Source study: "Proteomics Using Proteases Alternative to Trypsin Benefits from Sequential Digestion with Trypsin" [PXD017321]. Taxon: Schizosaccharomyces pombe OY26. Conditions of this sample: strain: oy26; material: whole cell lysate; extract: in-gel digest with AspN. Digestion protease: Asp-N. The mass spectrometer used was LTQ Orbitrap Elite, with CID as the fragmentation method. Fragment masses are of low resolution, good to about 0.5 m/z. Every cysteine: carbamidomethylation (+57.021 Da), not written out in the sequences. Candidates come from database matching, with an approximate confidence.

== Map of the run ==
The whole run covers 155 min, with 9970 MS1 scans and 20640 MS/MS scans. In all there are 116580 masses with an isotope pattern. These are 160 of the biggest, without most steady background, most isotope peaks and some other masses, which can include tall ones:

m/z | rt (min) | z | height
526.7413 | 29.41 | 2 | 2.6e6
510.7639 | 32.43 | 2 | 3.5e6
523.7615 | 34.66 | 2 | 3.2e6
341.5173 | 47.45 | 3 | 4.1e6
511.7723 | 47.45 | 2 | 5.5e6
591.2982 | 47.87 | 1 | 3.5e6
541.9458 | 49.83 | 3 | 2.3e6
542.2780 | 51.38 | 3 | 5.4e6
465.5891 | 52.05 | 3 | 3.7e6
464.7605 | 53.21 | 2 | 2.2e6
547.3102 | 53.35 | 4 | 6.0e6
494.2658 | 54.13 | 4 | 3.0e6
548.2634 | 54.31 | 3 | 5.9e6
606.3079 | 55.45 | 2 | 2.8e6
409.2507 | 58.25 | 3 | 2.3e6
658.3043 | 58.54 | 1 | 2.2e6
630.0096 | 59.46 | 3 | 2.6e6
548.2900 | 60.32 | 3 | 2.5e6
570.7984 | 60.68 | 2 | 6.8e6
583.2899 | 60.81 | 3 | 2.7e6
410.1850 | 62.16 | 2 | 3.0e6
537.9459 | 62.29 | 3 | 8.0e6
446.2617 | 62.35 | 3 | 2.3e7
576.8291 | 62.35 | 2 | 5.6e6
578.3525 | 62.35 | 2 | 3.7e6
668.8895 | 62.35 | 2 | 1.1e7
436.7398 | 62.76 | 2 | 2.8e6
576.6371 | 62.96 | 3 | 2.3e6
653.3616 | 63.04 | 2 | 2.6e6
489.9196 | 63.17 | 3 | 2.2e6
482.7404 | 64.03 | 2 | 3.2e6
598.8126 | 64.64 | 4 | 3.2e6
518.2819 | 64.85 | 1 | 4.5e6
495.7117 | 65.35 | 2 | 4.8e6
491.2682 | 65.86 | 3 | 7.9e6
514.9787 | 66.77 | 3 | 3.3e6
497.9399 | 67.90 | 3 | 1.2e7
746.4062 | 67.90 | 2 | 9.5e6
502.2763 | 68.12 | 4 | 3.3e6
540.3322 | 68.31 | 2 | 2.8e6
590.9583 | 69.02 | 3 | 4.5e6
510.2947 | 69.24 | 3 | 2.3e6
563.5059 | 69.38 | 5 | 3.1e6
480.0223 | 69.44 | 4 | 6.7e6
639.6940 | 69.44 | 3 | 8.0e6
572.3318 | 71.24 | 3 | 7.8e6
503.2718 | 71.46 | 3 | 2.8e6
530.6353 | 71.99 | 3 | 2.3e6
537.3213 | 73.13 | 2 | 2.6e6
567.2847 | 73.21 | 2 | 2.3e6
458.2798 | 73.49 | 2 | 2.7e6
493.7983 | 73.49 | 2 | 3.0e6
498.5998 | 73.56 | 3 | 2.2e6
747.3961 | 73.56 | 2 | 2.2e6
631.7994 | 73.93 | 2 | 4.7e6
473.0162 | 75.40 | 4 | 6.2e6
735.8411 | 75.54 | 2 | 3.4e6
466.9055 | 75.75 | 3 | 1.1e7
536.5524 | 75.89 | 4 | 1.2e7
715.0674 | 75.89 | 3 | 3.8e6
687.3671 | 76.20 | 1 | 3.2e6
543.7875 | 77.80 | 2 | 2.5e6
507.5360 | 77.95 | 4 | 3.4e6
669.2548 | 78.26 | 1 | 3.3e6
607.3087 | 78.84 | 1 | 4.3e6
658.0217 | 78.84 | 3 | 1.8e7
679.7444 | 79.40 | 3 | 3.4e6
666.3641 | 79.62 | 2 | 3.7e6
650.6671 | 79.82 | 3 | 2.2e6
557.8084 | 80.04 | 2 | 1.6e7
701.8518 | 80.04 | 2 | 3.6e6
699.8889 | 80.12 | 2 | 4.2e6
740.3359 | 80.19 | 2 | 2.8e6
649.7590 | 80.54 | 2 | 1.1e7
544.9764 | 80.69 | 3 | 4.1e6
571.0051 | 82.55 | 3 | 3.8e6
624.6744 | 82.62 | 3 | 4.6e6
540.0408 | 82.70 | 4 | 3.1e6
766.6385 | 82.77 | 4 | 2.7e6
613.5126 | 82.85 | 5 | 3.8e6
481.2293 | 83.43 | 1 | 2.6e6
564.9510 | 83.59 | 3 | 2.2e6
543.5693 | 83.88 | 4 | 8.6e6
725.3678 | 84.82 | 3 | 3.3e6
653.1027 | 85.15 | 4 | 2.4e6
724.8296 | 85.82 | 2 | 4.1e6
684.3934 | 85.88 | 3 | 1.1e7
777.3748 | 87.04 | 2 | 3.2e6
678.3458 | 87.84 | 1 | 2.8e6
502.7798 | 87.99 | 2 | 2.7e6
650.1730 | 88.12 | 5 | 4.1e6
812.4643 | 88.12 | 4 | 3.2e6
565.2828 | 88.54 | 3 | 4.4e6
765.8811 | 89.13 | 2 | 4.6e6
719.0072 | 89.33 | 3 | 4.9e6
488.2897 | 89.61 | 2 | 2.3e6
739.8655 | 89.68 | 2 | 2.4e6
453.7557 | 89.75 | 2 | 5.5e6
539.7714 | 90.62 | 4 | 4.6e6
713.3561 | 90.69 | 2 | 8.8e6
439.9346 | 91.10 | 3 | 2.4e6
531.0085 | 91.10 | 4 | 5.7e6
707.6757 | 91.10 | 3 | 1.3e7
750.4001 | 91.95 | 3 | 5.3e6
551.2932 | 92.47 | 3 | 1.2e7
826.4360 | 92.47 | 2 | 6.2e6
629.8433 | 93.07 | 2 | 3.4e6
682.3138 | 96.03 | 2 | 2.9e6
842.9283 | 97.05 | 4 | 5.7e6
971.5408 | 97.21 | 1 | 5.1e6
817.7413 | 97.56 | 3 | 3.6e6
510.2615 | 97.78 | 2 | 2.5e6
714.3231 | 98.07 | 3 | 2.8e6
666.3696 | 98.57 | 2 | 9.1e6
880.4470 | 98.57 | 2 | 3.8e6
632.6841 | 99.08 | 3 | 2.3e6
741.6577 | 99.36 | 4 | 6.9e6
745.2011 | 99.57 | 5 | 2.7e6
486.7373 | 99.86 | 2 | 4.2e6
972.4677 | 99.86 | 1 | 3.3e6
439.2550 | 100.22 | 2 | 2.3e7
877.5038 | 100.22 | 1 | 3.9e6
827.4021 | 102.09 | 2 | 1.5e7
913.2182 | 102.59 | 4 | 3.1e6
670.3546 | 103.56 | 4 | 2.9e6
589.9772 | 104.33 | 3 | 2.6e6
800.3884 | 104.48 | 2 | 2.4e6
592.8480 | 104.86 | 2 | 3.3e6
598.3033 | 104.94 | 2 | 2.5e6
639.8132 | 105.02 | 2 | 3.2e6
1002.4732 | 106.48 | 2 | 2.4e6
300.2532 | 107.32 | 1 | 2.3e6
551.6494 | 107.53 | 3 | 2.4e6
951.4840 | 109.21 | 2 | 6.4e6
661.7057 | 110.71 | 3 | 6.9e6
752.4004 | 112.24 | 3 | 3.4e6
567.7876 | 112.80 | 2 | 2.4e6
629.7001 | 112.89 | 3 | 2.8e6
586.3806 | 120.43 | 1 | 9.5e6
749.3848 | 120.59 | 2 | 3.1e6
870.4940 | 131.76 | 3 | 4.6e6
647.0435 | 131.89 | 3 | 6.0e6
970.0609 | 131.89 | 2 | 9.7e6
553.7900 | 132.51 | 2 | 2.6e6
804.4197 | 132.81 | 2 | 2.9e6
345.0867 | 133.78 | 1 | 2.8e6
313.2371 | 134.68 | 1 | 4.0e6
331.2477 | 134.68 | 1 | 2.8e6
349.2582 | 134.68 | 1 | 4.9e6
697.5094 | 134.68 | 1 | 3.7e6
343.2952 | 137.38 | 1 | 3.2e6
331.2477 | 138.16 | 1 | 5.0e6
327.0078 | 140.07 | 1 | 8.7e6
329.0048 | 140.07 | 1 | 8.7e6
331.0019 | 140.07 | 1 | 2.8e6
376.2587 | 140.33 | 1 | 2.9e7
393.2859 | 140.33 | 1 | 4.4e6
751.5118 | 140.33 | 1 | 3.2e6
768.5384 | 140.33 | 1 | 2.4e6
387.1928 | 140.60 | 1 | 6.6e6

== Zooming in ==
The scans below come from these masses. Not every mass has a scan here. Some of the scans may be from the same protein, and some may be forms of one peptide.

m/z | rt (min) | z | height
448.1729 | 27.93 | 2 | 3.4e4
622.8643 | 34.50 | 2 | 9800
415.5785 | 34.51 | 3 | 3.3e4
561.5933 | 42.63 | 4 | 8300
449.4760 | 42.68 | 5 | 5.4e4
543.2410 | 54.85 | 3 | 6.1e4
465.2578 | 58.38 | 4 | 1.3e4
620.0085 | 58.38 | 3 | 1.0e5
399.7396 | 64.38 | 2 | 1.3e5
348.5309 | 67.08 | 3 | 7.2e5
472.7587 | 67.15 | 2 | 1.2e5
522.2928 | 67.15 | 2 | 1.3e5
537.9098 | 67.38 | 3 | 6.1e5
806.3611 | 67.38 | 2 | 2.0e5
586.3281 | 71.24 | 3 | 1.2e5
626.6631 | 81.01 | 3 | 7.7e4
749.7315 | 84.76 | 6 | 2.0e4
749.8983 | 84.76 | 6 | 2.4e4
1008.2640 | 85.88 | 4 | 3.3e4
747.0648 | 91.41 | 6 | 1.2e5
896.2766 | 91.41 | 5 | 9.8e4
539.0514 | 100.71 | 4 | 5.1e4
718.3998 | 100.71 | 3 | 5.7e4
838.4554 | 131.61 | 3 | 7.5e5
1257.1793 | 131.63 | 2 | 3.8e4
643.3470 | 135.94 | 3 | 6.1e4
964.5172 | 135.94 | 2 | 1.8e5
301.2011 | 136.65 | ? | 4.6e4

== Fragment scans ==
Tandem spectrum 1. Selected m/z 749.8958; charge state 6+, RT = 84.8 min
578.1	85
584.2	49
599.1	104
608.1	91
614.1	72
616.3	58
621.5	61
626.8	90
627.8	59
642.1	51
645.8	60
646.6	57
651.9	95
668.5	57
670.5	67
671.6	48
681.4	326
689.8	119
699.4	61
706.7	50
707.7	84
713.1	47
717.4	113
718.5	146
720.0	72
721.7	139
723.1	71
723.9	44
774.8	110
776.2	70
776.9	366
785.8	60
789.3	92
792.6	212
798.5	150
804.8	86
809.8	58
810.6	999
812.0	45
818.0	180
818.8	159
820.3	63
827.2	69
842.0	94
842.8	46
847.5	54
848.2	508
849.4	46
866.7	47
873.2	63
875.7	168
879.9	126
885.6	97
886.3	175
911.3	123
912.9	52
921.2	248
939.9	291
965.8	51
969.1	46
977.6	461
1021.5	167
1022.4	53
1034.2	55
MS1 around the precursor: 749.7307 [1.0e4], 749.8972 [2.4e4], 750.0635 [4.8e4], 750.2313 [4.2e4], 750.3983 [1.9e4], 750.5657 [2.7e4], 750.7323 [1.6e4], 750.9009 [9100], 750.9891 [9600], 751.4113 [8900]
Candidates, best first:
1. DKVEKVVVSNKIVGSPCLLTTGQYGWSAN[Deamidated]M[Oxidation]ERIMKAQALR	unlikely
2. DKVEKVVVSNKIVGSPCLLTTGQYGWSANM[Oxidation]ERIMKAQ[Deamidated]ALR	unlikely
3. DKVEKVVVSN[Deamidated]KIVGSPCLLTTGQYGWSANMERIM[Oxidation]KAQALR	unlikely
4. DKVEKVVVSNKIVGSPCLLTTGQYGWSANM[Oxidation]ER[Deamidated]IMKAQALR	unlikely
The fragments leave the site open.
Protein: Heat shock protein 90 homolog (swo1, P41887), if the peptide is right
Peaks accounted for, taking the likeliest candidate:
mz,ion
776.9,y(20)+++
810.6,y(21)+++
848.2,y(22)+++
699.4,b(6)+
798.5,b(7)+
681.4,b(6)-H2O+

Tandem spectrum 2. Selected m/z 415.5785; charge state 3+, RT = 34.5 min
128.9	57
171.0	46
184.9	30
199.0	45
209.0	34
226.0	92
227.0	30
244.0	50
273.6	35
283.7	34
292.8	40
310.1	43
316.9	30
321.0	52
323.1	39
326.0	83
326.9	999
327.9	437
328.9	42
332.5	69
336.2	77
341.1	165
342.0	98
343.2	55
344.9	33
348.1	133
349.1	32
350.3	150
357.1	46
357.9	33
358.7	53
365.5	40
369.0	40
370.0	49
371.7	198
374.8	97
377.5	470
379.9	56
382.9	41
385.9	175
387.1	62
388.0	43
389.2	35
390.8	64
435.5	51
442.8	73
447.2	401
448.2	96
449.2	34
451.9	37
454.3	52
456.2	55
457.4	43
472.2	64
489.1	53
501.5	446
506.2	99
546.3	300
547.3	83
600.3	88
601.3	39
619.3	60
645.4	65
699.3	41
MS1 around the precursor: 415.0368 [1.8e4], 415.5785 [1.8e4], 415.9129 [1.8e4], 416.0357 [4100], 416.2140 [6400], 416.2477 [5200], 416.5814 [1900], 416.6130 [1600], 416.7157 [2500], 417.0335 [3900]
Candidates, best first:
1. DKVEKVVVSNK	confident
Protein: Heat shock protein 90 homolog (swo1, P41887)
Peaks accounted for:
mz,ion
348.1,y(3)+
447.2,y(4)+
546.3,y(5)+
273.6,y(5)++
645.4,y(6)+
501.5,y(9)++
377.5,y(10)+++
472.2,b(4)+
600.3,b(5)+
699.3,b(6)+
350.3,b(6)++
226.0,b(2)-H2O+
326.0,b(3)-NH3+
341.1,b(6)-H2O++
448.2,y(4)+ isotope
547.3,y(5)+ isotope
601.3,b(5)+ isotope

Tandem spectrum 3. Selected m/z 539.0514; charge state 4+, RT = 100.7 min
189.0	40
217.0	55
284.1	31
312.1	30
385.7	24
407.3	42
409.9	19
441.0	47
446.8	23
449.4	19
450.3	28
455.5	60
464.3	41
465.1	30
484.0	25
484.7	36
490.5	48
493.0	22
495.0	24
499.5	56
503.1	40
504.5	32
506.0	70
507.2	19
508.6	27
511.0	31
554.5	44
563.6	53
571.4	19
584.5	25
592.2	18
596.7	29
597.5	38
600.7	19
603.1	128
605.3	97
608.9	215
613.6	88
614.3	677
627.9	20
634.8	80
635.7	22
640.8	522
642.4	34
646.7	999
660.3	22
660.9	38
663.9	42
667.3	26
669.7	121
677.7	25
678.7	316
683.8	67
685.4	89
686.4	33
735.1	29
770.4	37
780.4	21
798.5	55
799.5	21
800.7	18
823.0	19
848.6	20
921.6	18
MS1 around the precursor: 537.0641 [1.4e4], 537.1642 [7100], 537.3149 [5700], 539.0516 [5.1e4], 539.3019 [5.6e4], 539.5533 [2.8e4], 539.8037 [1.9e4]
Candidates, best first:
1. DTIKLNLETNKIESFIKF	confident
Protein: Small ribosomal subunit protein eS4C (rps403, Q9P4W9) (or a close relative)
Peaks accounted for:
mz,ion
407.3,y(3)+
770.4,y(6)+
614.3,y(10)++
678.7,y(11)++
608.9,y(15)+++
646.7,y(16)+++
217.0,b(2)+
571.4,b(5)+
685.4,b(6)+
798.5,b(7)+
464.3,b(8)++
780.4,b(7)-H2O+
189.0,a(2)+
603.1,y(15)-NH3+++ or y(15)-H2O+++
605.3,y(10)-NH3++ or y(10)-H2O++
669.7,y(11)-H2O++ or y(11)-NH3++
686.4,b(6)+ isotope
799.5,b(7)+ isotope

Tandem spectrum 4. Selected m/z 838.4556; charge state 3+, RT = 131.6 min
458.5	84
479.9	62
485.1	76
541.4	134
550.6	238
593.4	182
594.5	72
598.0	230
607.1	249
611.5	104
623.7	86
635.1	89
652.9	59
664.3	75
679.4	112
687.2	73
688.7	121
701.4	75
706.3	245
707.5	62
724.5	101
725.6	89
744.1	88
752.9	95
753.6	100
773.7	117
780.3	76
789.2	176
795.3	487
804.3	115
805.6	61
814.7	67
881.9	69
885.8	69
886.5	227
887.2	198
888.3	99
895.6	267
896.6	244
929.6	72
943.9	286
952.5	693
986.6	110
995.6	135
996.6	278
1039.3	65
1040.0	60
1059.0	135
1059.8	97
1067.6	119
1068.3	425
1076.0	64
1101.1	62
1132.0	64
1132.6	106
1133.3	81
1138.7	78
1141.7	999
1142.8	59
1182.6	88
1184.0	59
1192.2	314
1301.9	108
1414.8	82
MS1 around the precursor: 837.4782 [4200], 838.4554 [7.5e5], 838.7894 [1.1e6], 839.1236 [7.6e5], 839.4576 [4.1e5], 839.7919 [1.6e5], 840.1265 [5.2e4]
Candidates, best first:
1. DRSVKDLATILYETALLSSGFTL	confident
Protein: Heat shock protein 90 homolog (swo1, P41887)
Peaks accounted for:
mz,ion
611.5,y(6)+
724.5,y(7)+
1138.7,y(11)+
1414.8,y(13)+
701.4,b(6)+
986.6,b(9)+
550.6,b(10)++
607.1,b(11)++
688.7,b(12)++
752.9,b(13)++
895.6,b(16)++
952.5,b(17)++
635.1,b(17)+++
995.6,b(18)++
1039.3,b(19)++
1067.6,b(20)++
679.4,b(12)-H2O++
744.1,b(13)-H2O++
886.5,b(16)-H2O++

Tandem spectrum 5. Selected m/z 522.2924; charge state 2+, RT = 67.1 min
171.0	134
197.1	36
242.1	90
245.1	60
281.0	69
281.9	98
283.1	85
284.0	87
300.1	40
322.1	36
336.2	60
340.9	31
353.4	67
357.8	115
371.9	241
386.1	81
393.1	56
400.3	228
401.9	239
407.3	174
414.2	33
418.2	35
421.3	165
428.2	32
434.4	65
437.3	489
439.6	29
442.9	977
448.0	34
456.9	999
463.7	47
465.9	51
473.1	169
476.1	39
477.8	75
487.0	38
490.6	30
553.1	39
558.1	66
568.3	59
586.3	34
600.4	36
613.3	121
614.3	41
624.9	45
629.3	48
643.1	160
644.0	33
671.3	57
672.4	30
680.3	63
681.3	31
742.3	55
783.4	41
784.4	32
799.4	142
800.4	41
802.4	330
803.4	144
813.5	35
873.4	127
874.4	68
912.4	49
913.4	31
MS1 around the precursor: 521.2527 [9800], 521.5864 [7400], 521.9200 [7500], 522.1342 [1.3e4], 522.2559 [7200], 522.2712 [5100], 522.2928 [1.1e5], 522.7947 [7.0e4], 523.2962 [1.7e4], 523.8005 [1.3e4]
Candidates, best first:
1. VAAPHHWLL	confident
Protein: Small ribosomal subunit protein eS4C (rps403, Q9P4W9) (or a close relative)
Peaks accounted for:
mz,ion
245.1,y(2)+
568.3,y(4)+
802.4,y(6)+
401.9,y(6)++
873.4,y(7)+
437.3,y(7)++
171.0,b(2)+
242.1,b(3)+
476.1,b(5)+
613.3,b(6)+
799.4,b(7)+
400.3,b(7)++
912.4,b(8)+
456.9,b(8)++
614.3,b(6)+ isotope
800.4,b(7)+ isotope
803.4,y(6)+ isotope
874.4,y(7)+ isotope
913.4,b(8)+ isotope

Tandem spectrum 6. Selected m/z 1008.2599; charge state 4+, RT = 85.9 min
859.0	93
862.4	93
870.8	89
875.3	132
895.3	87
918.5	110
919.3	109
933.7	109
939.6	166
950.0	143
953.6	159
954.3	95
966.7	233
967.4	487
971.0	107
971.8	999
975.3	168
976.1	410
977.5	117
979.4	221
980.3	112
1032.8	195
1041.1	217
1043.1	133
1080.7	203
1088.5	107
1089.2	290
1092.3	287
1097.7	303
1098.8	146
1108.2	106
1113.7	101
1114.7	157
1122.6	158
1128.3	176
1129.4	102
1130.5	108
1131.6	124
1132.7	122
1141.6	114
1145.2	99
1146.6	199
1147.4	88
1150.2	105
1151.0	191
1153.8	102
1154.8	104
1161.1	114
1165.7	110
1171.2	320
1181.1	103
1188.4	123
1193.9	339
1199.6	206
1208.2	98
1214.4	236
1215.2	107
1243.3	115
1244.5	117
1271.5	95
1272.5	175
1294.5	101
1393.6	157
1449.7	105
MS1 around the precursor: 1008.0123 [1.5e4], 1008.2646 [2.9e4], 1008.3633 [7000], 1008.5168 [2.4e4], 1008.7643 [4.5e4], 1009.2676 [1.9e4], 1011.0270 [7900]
Candidates, best first:
1. DTSMSAYMSSRKTFEINPKSPIIAELKKKVEEN[Deamidated]GAE	unlikely
2. DTSMSAYMSSRKTFEIN[Deamidated]PKSPIIAELKKKVEENGAE	unlikely
3. DTSMSAYMSSR[Deamidated]KTFEINPKSPIIAELKKKVEENGAE	unlikely
The fragments leave the site open.
Protein: Heat shock protein 90 homolog (swo1, P41887), if the peptide is right
Peaks accounted for, taking the likeliest candidate:
mz,ion
1041.1,y(19)++
1154.8,y(21)++
1131.6,b(20)++
1449.7,b(26)++
1171.2,b(31)+++ or b(21)-H2O++

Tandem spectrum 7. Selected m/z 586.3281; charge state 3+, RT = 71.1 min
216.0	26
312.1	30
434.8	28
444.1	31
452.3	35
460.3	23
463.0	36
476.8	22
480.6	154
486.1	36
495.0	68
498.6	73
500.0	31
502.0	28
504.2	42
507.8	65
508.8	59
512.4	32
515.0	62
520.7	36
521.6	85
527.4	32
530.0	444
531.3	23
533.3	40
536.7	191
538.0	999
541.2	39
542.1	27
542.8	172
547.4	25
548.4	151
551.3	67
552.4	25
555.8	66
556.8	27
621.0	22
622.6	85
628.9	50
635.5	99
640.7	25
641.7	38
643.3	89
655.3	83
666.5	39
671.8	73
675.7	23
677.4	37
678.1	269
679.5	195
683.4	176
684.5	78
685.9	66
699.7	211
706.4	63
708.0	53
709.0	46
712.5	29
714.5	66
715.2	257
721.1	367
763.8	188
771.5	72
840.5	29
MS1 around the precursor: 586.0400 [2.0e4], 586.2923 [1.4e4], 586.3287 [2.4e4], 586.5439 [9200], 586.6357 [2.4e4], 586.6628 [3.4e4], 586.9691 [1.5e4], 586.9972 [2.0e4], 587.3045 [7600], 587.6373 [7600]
Candidates, best first:
1. DGRTIRYPDPLIKVN	confident
Protein: Small ribosomal subunit protein eS4C (rps403, Q9P4W9) (or a close relative)
Peaks accounted for:
mz,ion
683.4,y(6)+
530.0,y(9)++
715.2,y(12)++
548.4,y(14)+++
480.6,b(8)++
538.0,b(9)++
643.3,b(11)++
699.7,b(12)++
763.8,b(13)++
684.5,y(6)+ isotope

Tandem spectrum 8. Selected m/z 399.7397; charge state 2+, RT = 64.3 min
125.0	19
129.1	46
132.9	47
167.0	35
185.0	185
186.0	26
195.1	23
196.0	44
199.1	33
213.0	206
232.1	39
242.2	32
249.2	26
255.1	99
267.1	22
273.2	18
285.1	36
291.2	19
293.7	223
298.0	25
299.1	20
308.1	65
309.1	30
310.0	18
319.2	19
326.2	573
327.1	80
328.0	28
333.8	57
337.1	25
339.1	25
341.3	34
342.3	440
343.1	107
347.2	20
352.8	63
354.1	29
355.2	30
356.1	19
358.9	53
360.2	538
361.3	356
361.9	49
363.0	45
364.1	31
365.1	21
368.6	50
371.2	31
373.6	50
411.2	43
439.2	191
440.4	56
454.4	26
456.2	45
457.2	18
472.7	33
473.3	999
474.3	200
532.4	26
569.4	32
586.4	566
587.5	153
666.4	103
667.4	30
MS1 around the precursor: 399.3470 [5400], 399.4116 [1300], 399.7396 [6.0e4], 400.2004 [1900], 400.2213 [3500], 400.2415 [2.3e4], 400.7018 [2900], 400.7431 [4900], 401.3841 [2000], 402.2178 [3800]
Candidates, best first:
1. DPLIKVN	confident
Protein: Small ribosomal subunit protein eS4C (rps403, Q9P4W9) (or a close relative)
Peaks accounted for:
mz,ion
232.1,y(2)+
360.2,y(3)+
473.3,y(4)+
586.4,y(5)+
293.7,y(5)++
213.0,b(2)+
326.2,b(3)+
439.2,b(4)+
666.4,b(6)+
456.2,y(4)-NH3+
569.4,y(5)-NH3+
195.1,b(2)-H2O+
308.1,b(3)-H2O+
185.0,a(2)+
411.2,a(4)+
342.3,y(6)++ or y(3)-H2O+
440.4,b(4)+ isotope
457.2,y(4)-NH3+ isotope
474.3,y(4)+ isotope
587.5,y(5)+ isotope
667.4,b(6)+ isotope

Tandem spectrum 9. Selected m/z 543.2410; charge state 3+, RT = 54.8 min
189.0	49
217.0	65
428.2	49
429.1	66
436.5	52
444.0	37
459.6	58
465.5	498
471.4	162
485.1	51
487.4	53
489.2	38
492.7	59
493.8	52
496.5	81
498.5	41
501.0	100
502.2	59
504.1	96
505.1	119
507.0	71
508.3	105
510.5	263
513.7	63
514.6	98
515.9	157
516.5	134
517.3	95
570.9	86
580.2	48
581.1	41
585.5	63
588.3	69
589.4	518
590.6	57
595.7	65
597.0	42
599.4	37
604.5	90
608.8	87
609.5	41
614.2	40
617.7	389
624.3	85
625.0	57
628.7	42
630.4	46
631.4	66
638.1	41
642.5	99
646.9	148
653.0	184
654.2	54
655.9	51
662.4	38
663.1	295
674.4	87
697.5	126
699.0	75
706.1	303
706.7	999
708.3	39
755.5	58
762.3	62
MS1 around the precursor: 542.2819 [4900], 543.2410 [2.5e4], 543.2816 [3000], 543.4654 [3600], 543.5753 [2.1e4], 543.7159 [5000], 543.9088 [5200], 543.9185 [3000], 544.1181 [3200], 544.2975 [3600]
Candidates, best first:
1. DTSM[Oxidation]SAYMSSRKTF	likely
2. DTSMSAYM[Oxidation]SSRKTF	unlikely
The fragments leave the site open.
Protein: Heat shock protein 90 homolog (swo1, P41887)
Peaks accounted for, taking the likeliest candidate:
mz,ion
510.5,y(8)++
589.4,y(10)++
663.1,y(11)++
706.7,y(12)++
471.4,y(12)+++
505.1,y(13)+++
217.0,b(2)+
617.7,b(11)++
697.5,y(12)-H2O++

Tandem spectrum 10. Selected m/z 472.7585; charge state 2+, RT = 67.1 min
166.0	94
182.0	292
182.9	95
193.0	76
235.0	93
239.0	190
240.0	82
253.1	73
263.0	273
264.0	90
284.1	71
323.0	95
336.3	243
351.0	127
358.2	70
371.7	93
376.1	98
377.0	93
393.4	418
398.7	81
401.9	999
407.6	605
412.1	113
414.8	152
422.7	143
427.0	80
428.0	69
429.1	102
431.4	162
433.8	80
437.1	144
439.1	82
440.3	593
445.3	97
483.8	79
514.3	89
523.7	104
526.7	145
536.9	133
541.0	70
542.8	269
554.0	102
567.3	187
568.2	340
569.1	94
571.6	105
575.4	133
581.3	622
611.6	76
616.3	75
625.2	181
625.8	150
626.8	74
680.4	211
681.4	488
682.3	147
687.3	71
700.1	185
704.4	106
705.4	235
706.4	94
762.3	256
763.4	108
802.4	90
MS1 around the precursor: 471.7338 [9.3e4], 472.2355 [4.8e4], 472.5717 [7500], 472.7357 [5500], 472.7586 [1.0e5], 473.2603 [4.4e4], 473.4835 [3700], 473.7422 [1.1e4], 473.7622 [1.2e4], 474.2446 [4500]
Against scan 5, this peptide measures about 99.07 Da lighter. The two peak together, so the shorter may have broken off the longer in the ion source. The peaks in common include scan 5's y(4)+, y(6)+ and y(6)++. Shifted by that mass, divided by the ion's charge: that scan's b(6)+ to 514.3 (b(5)+ here), b(8)++ to 407.6 (b(7)++ here).
Candidates, best first:
1. AAPHHWLL	confident
Protein: Small ribosomal subunit protein eS4C (rps403, Q9P4W9) (or a close relative)
Peaks accounted for:
mz,ion
431.4,y(3)+
568.2,y(4)+
705.4,y(5)+
802.4,y(6)+
401.9,y(6)++
514.3,b(5)+
407.6,b(7)++
687.3,y(5)-H2O+
569.1,y(4)+ isotope
706.4,y(5)+ isotope

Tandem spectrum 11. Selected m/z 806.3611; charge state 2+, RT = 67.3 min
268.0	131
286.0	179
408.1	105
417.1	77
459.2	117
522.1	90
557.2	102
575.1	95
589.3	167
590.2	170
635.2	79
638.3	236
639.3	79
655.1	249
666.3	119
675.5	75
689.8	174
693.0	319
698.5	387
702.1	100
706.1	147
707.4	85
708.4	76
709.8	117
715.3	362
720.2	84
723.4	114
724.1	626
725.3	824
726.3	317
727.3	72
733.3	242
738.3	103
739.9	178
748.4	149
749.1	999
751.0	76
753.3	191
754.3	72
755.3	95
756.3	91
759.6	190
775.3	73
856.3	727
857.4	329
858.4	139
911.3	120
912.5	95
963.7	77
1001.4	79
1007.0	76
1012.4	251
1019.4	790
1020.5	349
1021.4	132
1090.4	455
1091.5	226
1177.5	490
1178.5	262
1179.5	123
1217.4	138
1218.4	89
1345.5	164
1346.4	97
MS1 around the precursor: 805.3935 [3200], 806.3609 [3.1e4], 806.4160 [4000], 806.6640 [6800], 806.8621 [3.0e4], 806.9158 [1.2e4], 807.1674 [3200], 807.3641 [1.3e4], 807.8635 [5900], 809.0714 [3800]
Candidates, best first:
1. DTSMSAYMSSRKTF	confident
Protein: Heat shock protein 90 homolog (swo1, P41887)
Peaks accounted for:
mz,ion
638.3,y(5)+
725.3,y(6)+
856.3,y(7)+
1019.4,y(8)+
1090.4,y(9)+
1177.5,y(10)+
589.3,y(10)++
698.5,y(12)++
749.1,y(13)++
522.1,b(5)+
1217.4,b(11)+
1345.5,b(12)+
724.1,b(13)++
707.4,y(6)-H2O+
1001.4,y(8)-H2O+
739.9,y(13)-H2O++
286.0,b(3)-H2O+
417.1,b(4)-H2O+
575.1,b(6)-H2O+
738.3,b(7)-H2O+
639.3,y(5)+ isotope
726.3,y(6)+ isotope
857.4,y(7)+ isotope
1020.5,y(8)+ isotope
1091.5,y(9)+ isotope
1178.5,y(10)+ isotope
1218.4,b(11)+ isotope
1346.4,b(12)+ isotope

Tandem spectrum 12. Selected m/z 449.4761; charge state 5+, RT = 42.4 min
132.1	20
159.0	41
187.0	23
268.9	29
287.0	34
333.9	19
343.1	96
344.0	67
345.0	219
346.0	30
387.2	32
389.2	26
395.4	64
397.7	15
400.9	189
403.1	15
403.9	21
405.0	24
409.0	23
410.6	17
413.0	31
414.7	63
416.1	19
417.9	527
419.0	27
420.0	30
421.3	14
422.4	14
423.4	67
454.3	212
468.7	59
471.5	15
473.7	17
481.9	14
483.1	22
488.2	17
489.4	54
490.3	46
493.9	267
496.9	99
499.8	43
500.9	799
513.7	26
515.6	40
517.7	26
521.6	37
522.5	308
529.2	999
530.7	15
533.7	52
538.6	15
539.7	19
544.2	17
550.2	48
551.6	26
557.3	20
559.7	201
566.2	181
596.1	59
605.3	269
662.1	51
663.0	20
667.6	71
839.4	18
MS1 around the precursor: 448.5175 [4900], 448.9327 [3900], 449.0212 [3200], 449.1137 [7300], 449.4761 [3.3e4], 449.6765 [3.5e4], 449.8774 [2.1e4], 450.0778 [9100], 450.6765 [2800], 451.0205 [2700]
Candidates, best first:
1. VRGPKKHLKRVAAPHHWLL	probable
Protein: Small ribosomal subunit protein eS4C (rps403, Q9P4W9) (or a close relative)
Peaks accounted for:
mz,ion
522.5,y(9)++
400.9,y(10)+++
559.7,b(15)+++
605.3,b(16)+++
159.0,imm W

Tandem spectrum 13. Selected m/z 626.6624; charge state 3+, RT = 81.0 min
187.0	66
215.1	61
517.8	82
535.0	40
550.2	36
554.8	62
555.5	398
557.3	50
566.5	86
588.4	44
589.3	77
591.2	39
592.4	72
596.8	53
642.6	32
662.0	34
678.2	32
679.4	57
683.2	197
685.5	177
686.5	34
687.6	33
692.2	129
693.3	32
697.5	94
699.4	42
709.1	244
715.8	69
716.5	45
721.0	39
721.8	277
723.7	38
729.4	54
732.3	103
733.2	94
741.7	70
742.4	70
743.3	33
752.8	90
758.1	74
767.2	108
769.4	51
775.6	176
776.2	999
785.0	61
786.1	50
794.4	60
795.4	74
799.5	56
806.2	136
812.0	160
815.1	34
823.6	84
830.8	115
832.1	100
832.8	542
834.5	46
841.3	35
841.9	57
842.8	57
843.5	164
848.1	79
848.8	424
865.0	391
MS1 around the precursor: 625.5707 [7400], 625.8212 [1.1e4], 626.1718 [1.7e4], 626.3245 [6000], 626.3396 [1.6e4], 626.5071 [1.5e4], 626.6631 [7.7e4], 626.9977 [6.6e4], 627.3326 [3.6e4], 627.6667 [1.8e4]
Candidates, best first:
1. DVISVDKTGEHFRLVY	confident
Protein: Small ribosomal subunit protein eS4C (rps403, Q9P4W9)
Peaks accounted for:
mz,ion
697.5,y(5)+
834.5,y(6)+
683.2,y(11)++
732.3,y(12)++
776.2,y(13)++
517.8,y(13)+++
832.8,y(14)++
555.5,y(14)+++
215.1,b(2)+
799.5,b(14)++
848.8,b(15)++
566.5,b(15)+++
679.4,y(5)-H2O+
823.6,y(14)-H2O++

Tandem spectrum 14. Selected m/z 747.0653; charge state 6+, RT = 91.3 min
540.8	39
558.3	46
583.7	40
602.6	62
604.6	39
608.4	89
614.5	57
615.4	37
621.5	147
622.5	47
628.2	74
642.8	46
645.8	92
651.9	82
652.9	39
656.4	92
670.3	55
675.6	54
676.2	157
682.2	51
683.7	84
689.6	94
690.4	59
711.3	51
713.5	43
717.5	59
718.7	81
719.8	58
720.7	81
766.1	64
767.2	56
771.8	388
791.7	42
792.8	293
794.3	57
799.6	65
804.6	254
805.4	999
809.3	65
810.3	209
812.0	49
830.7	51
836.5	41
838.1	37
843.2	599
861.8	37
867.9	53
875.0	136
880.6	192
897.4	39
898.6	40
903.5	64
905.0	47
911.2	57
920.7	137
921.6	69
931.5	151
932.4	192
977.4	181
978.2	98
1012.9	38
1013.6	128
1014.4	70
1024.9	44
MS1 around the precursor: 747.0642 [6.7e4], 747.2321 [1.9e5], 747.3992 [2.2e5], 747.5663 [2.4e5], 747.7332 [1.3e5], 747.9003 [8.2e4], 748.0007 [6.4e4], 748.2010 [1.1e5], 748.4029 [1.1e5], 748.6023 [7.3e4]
Candidates, best first:
1. DKVEKVVVSNKIVGSPCLLTTGQYGWSANMERIMKAQALR	probable
Protein: Heat shock protein 90 homolog (swo1, P41887)
Peaks accounted for:
mz,ion
558.3,y(5)+
608.4,y(10)++
931.5,y(16)++
897.4,b(8)+
920.7,b(17)++

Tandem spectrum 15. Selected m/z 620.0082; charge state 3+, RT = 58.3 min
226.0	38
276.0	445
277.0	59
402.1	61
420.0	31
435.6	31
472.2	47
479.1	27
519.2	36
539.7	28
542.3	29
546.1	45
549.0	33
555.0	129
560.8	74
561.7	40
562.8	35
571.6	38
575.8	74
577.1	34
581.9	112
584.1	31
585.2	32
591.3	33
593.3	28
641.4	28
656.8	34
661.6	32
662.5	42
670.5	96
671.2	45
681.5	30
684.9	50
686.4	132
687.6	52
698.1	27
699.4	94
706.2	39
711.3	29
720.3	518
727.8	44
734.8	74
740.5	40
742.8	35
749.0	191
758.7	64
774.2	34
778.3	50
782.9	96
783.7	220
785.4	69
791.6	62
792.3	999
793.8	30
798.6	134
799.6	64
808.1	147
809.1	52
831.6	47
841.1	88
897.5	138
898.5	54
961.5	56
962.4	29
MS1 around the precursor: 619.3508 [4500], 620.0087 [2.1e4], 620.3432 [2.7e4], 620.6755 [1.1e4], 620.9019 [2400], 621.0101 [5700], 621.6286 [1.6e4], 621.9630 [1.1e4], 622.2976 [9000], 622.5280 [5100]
Against scan 2, the neutral mass is about 613.29 Da heavier. Shared peaks include that scan's b(4)+ and b(6)+. Shifted by that mass, divided by the ion's charge: scan 2's y(3)+ to 961.5 (y(9)+ here), y(9)++ to 808.1 (y(15)++ here), y(10)+++ to 581.9 (y(16)+++ here).
Candidates, best first:
1. DKVEKVVVSNKIVGSPC	confident
Protein: Heat shock protein 90 homolog (swo1, P41887)
Peaks accounted for:
mz,ion
276.0,y(2)+
420.0,y(4)+
519.2,y(5)+
961.5,y(9)+
808.1,y(15)++
581.9,y(16)+++
472.2,b(4)+
699.4,b(6)+
798.6,b(7)+
897.5,b(8)+
670.5,b(12)++
720.3,b(13)++
792.3,b(15)++
402.1,y(4)-H2O+
782.9,b(15)-H2O++
799.6,b(7)+ isotope
898.5,b(8)+ isotope
962.4,y(9)+ isotope

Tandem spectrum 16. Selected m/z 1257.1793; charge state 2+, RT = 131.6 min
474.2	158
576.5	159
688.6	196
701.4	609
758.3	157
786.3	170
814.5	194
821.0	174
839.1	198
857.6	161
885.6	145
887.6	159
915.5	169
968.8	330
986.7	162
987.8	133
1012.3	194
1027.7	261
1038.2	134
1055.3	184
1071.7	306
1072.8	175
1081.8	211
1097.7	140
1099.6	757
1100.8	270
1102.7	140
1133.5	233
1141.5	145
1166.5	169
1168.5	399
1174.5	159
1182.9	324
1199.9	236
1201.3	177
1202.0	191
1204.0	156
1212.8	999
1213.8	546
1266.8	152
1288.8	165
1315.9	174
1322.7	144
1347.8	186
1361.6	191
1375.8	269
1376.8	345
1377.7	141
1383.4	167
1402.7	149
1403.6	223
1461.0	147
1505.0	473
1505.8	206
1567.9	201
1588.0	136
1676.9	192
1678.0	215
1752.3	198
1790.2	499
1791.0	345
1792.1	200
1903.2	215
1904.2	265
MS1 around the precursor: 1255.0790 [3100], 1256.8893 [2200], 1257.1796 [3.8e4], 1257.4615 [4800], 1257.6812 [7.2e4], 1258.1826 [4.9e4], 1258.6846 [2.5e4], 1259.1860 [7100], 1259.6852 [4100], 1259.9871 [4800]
Same neutral mass as scan 4, in a different charge state and at about the same time. The peaks in common include that scan's b(6)+, b(9)+ and b(12)++.
Candidates, best first:
1. DRSVKDLATILYETALLSSGFTL	confident
Protein: Heat shock protein 90 homolog (swo1, P41887)
Peaks accounted for:
mz,ion
1199.9,y(22)++
701.4,b(6)+
814.5,b(7)+
885.6,b(8)+
986.7,b(9)+
1099.6,b(10)+
1212.8,b(11)+
1375.8,b(12)+
688.6,b(12)++
1505.0,b(13)+
1676.9,b(15)+
839.1,b(15)++
1790.2,b(16)+
1903.2,b(17)+
1081.8,b(10)-H2O+
1588.0,b(14)-H2O+
857.6,a(8)+
1071.7,a(10)+
1347.8,a(12)+
1213.8,b(11)+ isotope
1505.8,b(13)+ isotope
1678.0,b(15)+ isotope
1791.0,b(16)+ isotope
1904.2,b(17)+ isotope

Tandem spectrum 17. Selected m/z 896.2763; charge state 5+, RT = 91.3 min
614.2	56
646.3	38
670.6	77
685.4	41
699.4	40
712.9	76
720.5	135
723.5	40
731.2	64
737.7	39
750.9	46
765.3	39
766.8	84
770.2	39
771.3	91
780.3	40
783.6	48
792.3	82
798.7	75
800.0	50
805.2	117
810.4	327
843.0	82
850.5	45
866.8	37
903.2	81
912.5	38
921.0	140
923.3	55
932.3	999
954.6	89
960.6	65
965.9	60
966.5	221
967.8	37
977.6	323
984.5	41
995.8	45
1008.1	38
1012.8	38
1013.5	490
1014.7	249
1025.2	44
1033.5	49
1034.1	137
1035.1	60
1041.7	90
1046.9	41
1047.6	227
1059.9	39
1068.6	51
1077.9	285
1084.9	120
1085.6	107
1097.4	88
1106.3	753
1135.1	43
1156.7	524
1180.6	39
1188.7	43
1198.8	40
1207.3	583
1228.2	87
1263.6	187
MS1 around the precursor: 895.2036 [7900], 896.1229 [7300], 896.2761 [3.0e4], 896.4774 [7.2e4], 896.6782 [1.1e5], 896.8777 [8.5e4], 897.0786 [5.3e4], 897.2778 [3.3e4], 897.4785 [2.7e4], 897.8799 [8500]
Candidates, best first:
1. DKVEKVVVSNKIVGSPCLLTTGQYGWSANMERIMKAQALR	probable
Protein: Heat shock protein 90 homolog (swo1, P41887)
Peaks accounted for:
mz,ion
903.2,y(15)++
771.3,y(20)+++
1263.6,y(22)++
699.4,b(6)+
984.5,b(9)+
792.3,b(15)++
921.0,b(17)++
966.5,b(9)-H2O+

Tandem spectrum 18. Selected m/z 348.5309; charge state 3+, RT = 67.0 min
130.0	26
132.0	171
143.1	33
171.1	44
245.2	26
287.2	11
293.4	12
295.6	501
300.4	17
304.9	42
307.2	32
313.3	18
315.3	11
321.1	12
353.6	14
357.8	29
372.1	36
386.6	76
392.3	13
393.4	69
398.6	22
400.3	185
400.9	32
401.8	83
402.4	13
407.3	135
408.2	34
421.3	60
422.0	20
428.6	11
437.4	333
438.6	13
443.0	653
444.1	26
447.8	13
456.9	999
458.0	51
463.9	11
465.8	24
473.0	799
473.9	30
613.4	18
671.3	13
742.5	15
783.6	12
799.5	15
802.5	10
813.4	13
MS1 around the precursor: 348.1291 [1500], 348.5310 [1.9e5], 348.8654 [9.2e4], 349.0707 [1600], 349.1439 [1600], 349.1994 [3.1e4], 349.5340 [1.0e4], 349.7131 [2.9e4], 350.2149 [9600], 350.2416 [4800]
Same neutral mass as scan 5, in a different charge state and at about the same time. Shared peaks include scan 5's b(2)+, b(7)++, b(8)++, y(2)+, y(6)++ and y(7)++.
Candidates, best first:
1. VAAPHHWLL	confident
Protein: Small ribosomal subunit protein eS4C (rps403, Q9P4W9) (or a close relative)
Peaks accounted for:
mz,ion
132.0,y(1)+
245.2,y(2)+
401.8,y(6)++
437.4,y(7)++
473.0,y(8)++
171.1,b(2)+
307.2,b(6)++
400.3,b(7)++
456.9,b(8)++
143.1,a(2)+

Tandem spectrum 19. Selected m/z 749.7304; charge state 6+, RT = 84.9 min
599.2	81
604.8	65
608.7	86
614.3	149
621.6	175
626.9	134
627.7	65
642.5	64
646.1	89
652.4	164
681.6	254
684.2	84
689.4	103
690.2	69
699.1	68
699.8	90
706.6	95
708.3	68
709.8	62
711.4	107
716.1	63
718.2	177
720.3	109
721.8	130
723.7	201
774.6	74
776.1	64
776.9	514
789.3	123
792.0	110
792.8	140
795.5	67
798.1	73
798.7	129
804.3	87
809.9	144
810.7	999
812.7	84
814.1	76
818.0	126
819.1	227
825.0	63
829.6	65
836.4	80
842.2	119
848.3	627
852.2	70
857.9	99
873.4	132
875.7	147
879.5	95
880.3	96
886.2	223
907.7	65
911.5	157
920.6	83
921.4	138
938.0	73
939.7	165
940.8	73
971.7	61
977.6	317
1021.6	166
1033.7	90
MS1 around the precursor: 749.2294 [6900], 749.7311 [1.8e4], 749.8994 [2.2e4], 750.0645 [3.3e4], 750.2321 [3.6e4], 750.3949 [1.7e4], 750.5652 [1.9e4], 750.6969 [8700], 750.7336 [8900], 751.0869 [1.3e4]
Candidates, best first:
1. DKVEKVVVSNKIVGSPCLLTTGQYGWSANMERIM[Oxidation]KAQALR	possible
2. DKVEKVVVSNKIVGSPCLLTTGQYGWSANM[Oxidation]ERIMKAQALR	unlikely
The fragments leave the site open.
Protein: Heat shock protein 90 homolog (swo1, P41887)
Peaks accounted for, taking the likeliest candidate:
mz,ion
920.6,b(17)++
1033.7,b(19)++

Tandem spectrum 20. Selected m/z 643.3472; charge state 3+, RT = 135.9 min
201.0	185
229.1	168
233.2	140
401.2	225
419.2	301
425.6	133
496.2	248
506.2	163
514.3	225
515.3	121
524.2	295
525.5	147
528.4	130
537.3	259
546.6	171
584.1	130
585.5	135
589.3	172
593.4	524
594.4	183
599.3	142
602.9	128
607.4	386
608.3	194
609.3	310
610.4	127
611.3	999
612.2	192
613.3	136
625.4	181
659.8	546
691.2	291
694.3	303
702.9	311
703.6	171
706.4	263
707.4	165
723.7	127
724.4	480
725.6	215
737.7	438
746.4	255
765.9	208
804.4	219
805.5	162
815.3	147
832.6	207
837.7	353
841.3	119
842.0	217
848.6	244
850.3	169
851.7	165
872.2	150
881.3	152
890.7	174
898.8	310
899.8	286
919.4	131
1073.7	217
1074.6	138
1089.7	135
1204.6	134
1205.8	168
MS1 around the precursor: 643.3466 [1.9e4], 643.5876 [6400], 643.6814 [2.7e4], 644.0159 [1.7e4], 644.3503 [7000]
Relative to scan 16, this peptide measures about 585.32 Da lighter. Shifted by that mass: scan 16's b(7)+ to 229.1 (b(2)+ here), b(9)+ to 401.2 (b(4)+ here), b(10)+ to 514.3 (b(5)+ here), b(13)+ to 919.4 (b(8)+ here), b(16)+ to 1204.6 (b(11)+ here).
Candidates, best first:
1. DLATILYETALLSSGFTL	confident
Protein: Heat shock protein 90 homolog (swo1, P41887)
Peaks accounted for:
mz,ion
233.2,y(2)+
524.2,y(5)+
611.3,y(6)+
724.4,y(7)+
229.1,b(2)+
401.2,b(4)+
514.3,b(5)+
919.4,b(8)+
1204.6,b(11)+
602.9,b(11)++
659.8,b(12)++
702.9,b(13)++
746.4,b(14)++
848.6,b(16)++
898.8,b(17)++
419.2,y(4)-H2O+
506.2,y(5)-H2O+
706.4,y(7)-H2O+
496.2,b(5)-H2O+
609.3,b(6)-H2O+
537.3,b(10)-H2O++
737.7,b(14)-H2O++
765.9,b(15)-H2O++
599.3,a(6)+
610.4,b(6)-H2O+ isotope
612.2,y(6)+ isotope
725.6,y(7)+ isotope

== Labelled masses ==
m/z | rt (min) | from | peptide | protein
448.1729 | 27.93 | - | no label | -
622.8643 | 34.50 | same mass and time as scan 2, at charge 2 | DKVEKVVVSNK | swo1
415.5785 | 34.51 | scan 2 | DKVEKVVVSNK | swo1
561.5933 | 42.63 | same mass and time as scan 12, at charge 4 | VRGPKKHLKRVAAPHHWLL | rps403 (or a close relative)
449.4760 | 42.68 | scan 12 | VRGPKKHLKRVAAPHHWLL | rps403 (or a close relative)
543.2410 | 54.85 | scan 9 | DTSM[Oxidation]SAYMSSRKTF (site uncertain) | swo1
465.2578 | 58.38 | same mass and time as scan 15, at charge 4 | DKVEKVVVSNKIVGSPC | swo1
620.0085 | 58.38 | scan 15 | DKVEKVVVSNKIVGSPC | swo1
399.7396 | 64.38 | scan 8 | DPLIKVN | rps403 (or a close relative)
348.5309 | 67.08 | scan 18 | VAAPHHWLL | rps403 (or a close relative)
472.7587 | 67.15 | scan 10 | AAPHHWLL | rps403 (or a close relative)
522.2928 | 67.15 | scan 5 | VAAPHHWLL | rps403 (or a close relative)
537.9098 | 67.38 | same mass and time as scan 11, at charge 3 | DTSMSAYMSSRKTF | swo1
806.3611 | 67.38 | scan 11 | DTSMSAYMSSRKTF | swo1
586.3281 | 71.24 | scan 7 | DGRTIRYPDPLIKVN | rps403 (or a close relative)
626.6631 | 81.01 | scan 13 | DVISVDKTGEHFRLVY | rps403
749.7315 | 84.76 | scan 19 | DKVEKVVVSNKIVGSPCLLTTGQYGWSANMERIM[Oxidation]KAQALR (site uncertain) | swo1
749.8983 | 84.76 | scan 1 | DKVEKVVVSNKIVGSPCLLTTGQYGWSAN[Deamidated]M[Oxidation]ERIMKAQALR (only a guess) | swo1, if the peptide is right
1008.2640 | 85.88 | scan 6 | DTSMSAYMSSRKTFEINPKSPIIAELKKKVEEN[Deamidated]GAE (only a guess) | swo1, if the peptide is right
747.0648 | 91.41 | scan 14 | DKVEKVVVSNKIVGSPCLLTTGQYGWSANMERIMKAQALR | swo1
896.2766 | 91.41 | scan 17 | DKVEKVVVSNKIVGSPCLLTTGQYGWSANMERIMKAQALR | swo1
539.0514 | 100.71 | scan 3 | DTIKLNLETNKIESFIKF | rps403 (or a close relative)
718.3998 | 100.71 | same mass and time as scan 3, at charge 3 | DTIKLNLETNKIESFIKF | rps403 (or a close relative)
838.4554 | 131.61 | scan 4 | DRSVKDLATILYETALLSSGFTL | swo1
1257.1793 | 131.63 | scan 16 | DRSVKDLATILYETALLSSGFTL | swo1
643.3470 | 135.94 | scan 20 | DLATILYETALLSSGFTL | swo1
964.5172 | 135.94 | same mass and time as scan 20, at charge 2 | DLATILYETALLSSGFTL | swo1
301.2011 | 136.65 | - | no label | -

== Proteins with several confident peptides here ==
- Scans 2, 4, 9, 11, 14, 15, 16, 17, 19 and 20: 6 peptides of Heat shock protein 90 homolog (swo1, P41887). These scans cover residues 556-609 and 632-654 of its 704 residues. Scans 1 and 6 may belong here too.
- Scans 3, 5, 7, 8, 10, 12, 13 and 18: 7 peptides of Small ribosomal subunit protein eS4C (rps403, Q9P4W9). These scans cover residues 2-20, 88-103 and 143-175 of its 262 residues. 6 of the peptides could also come from a close relative.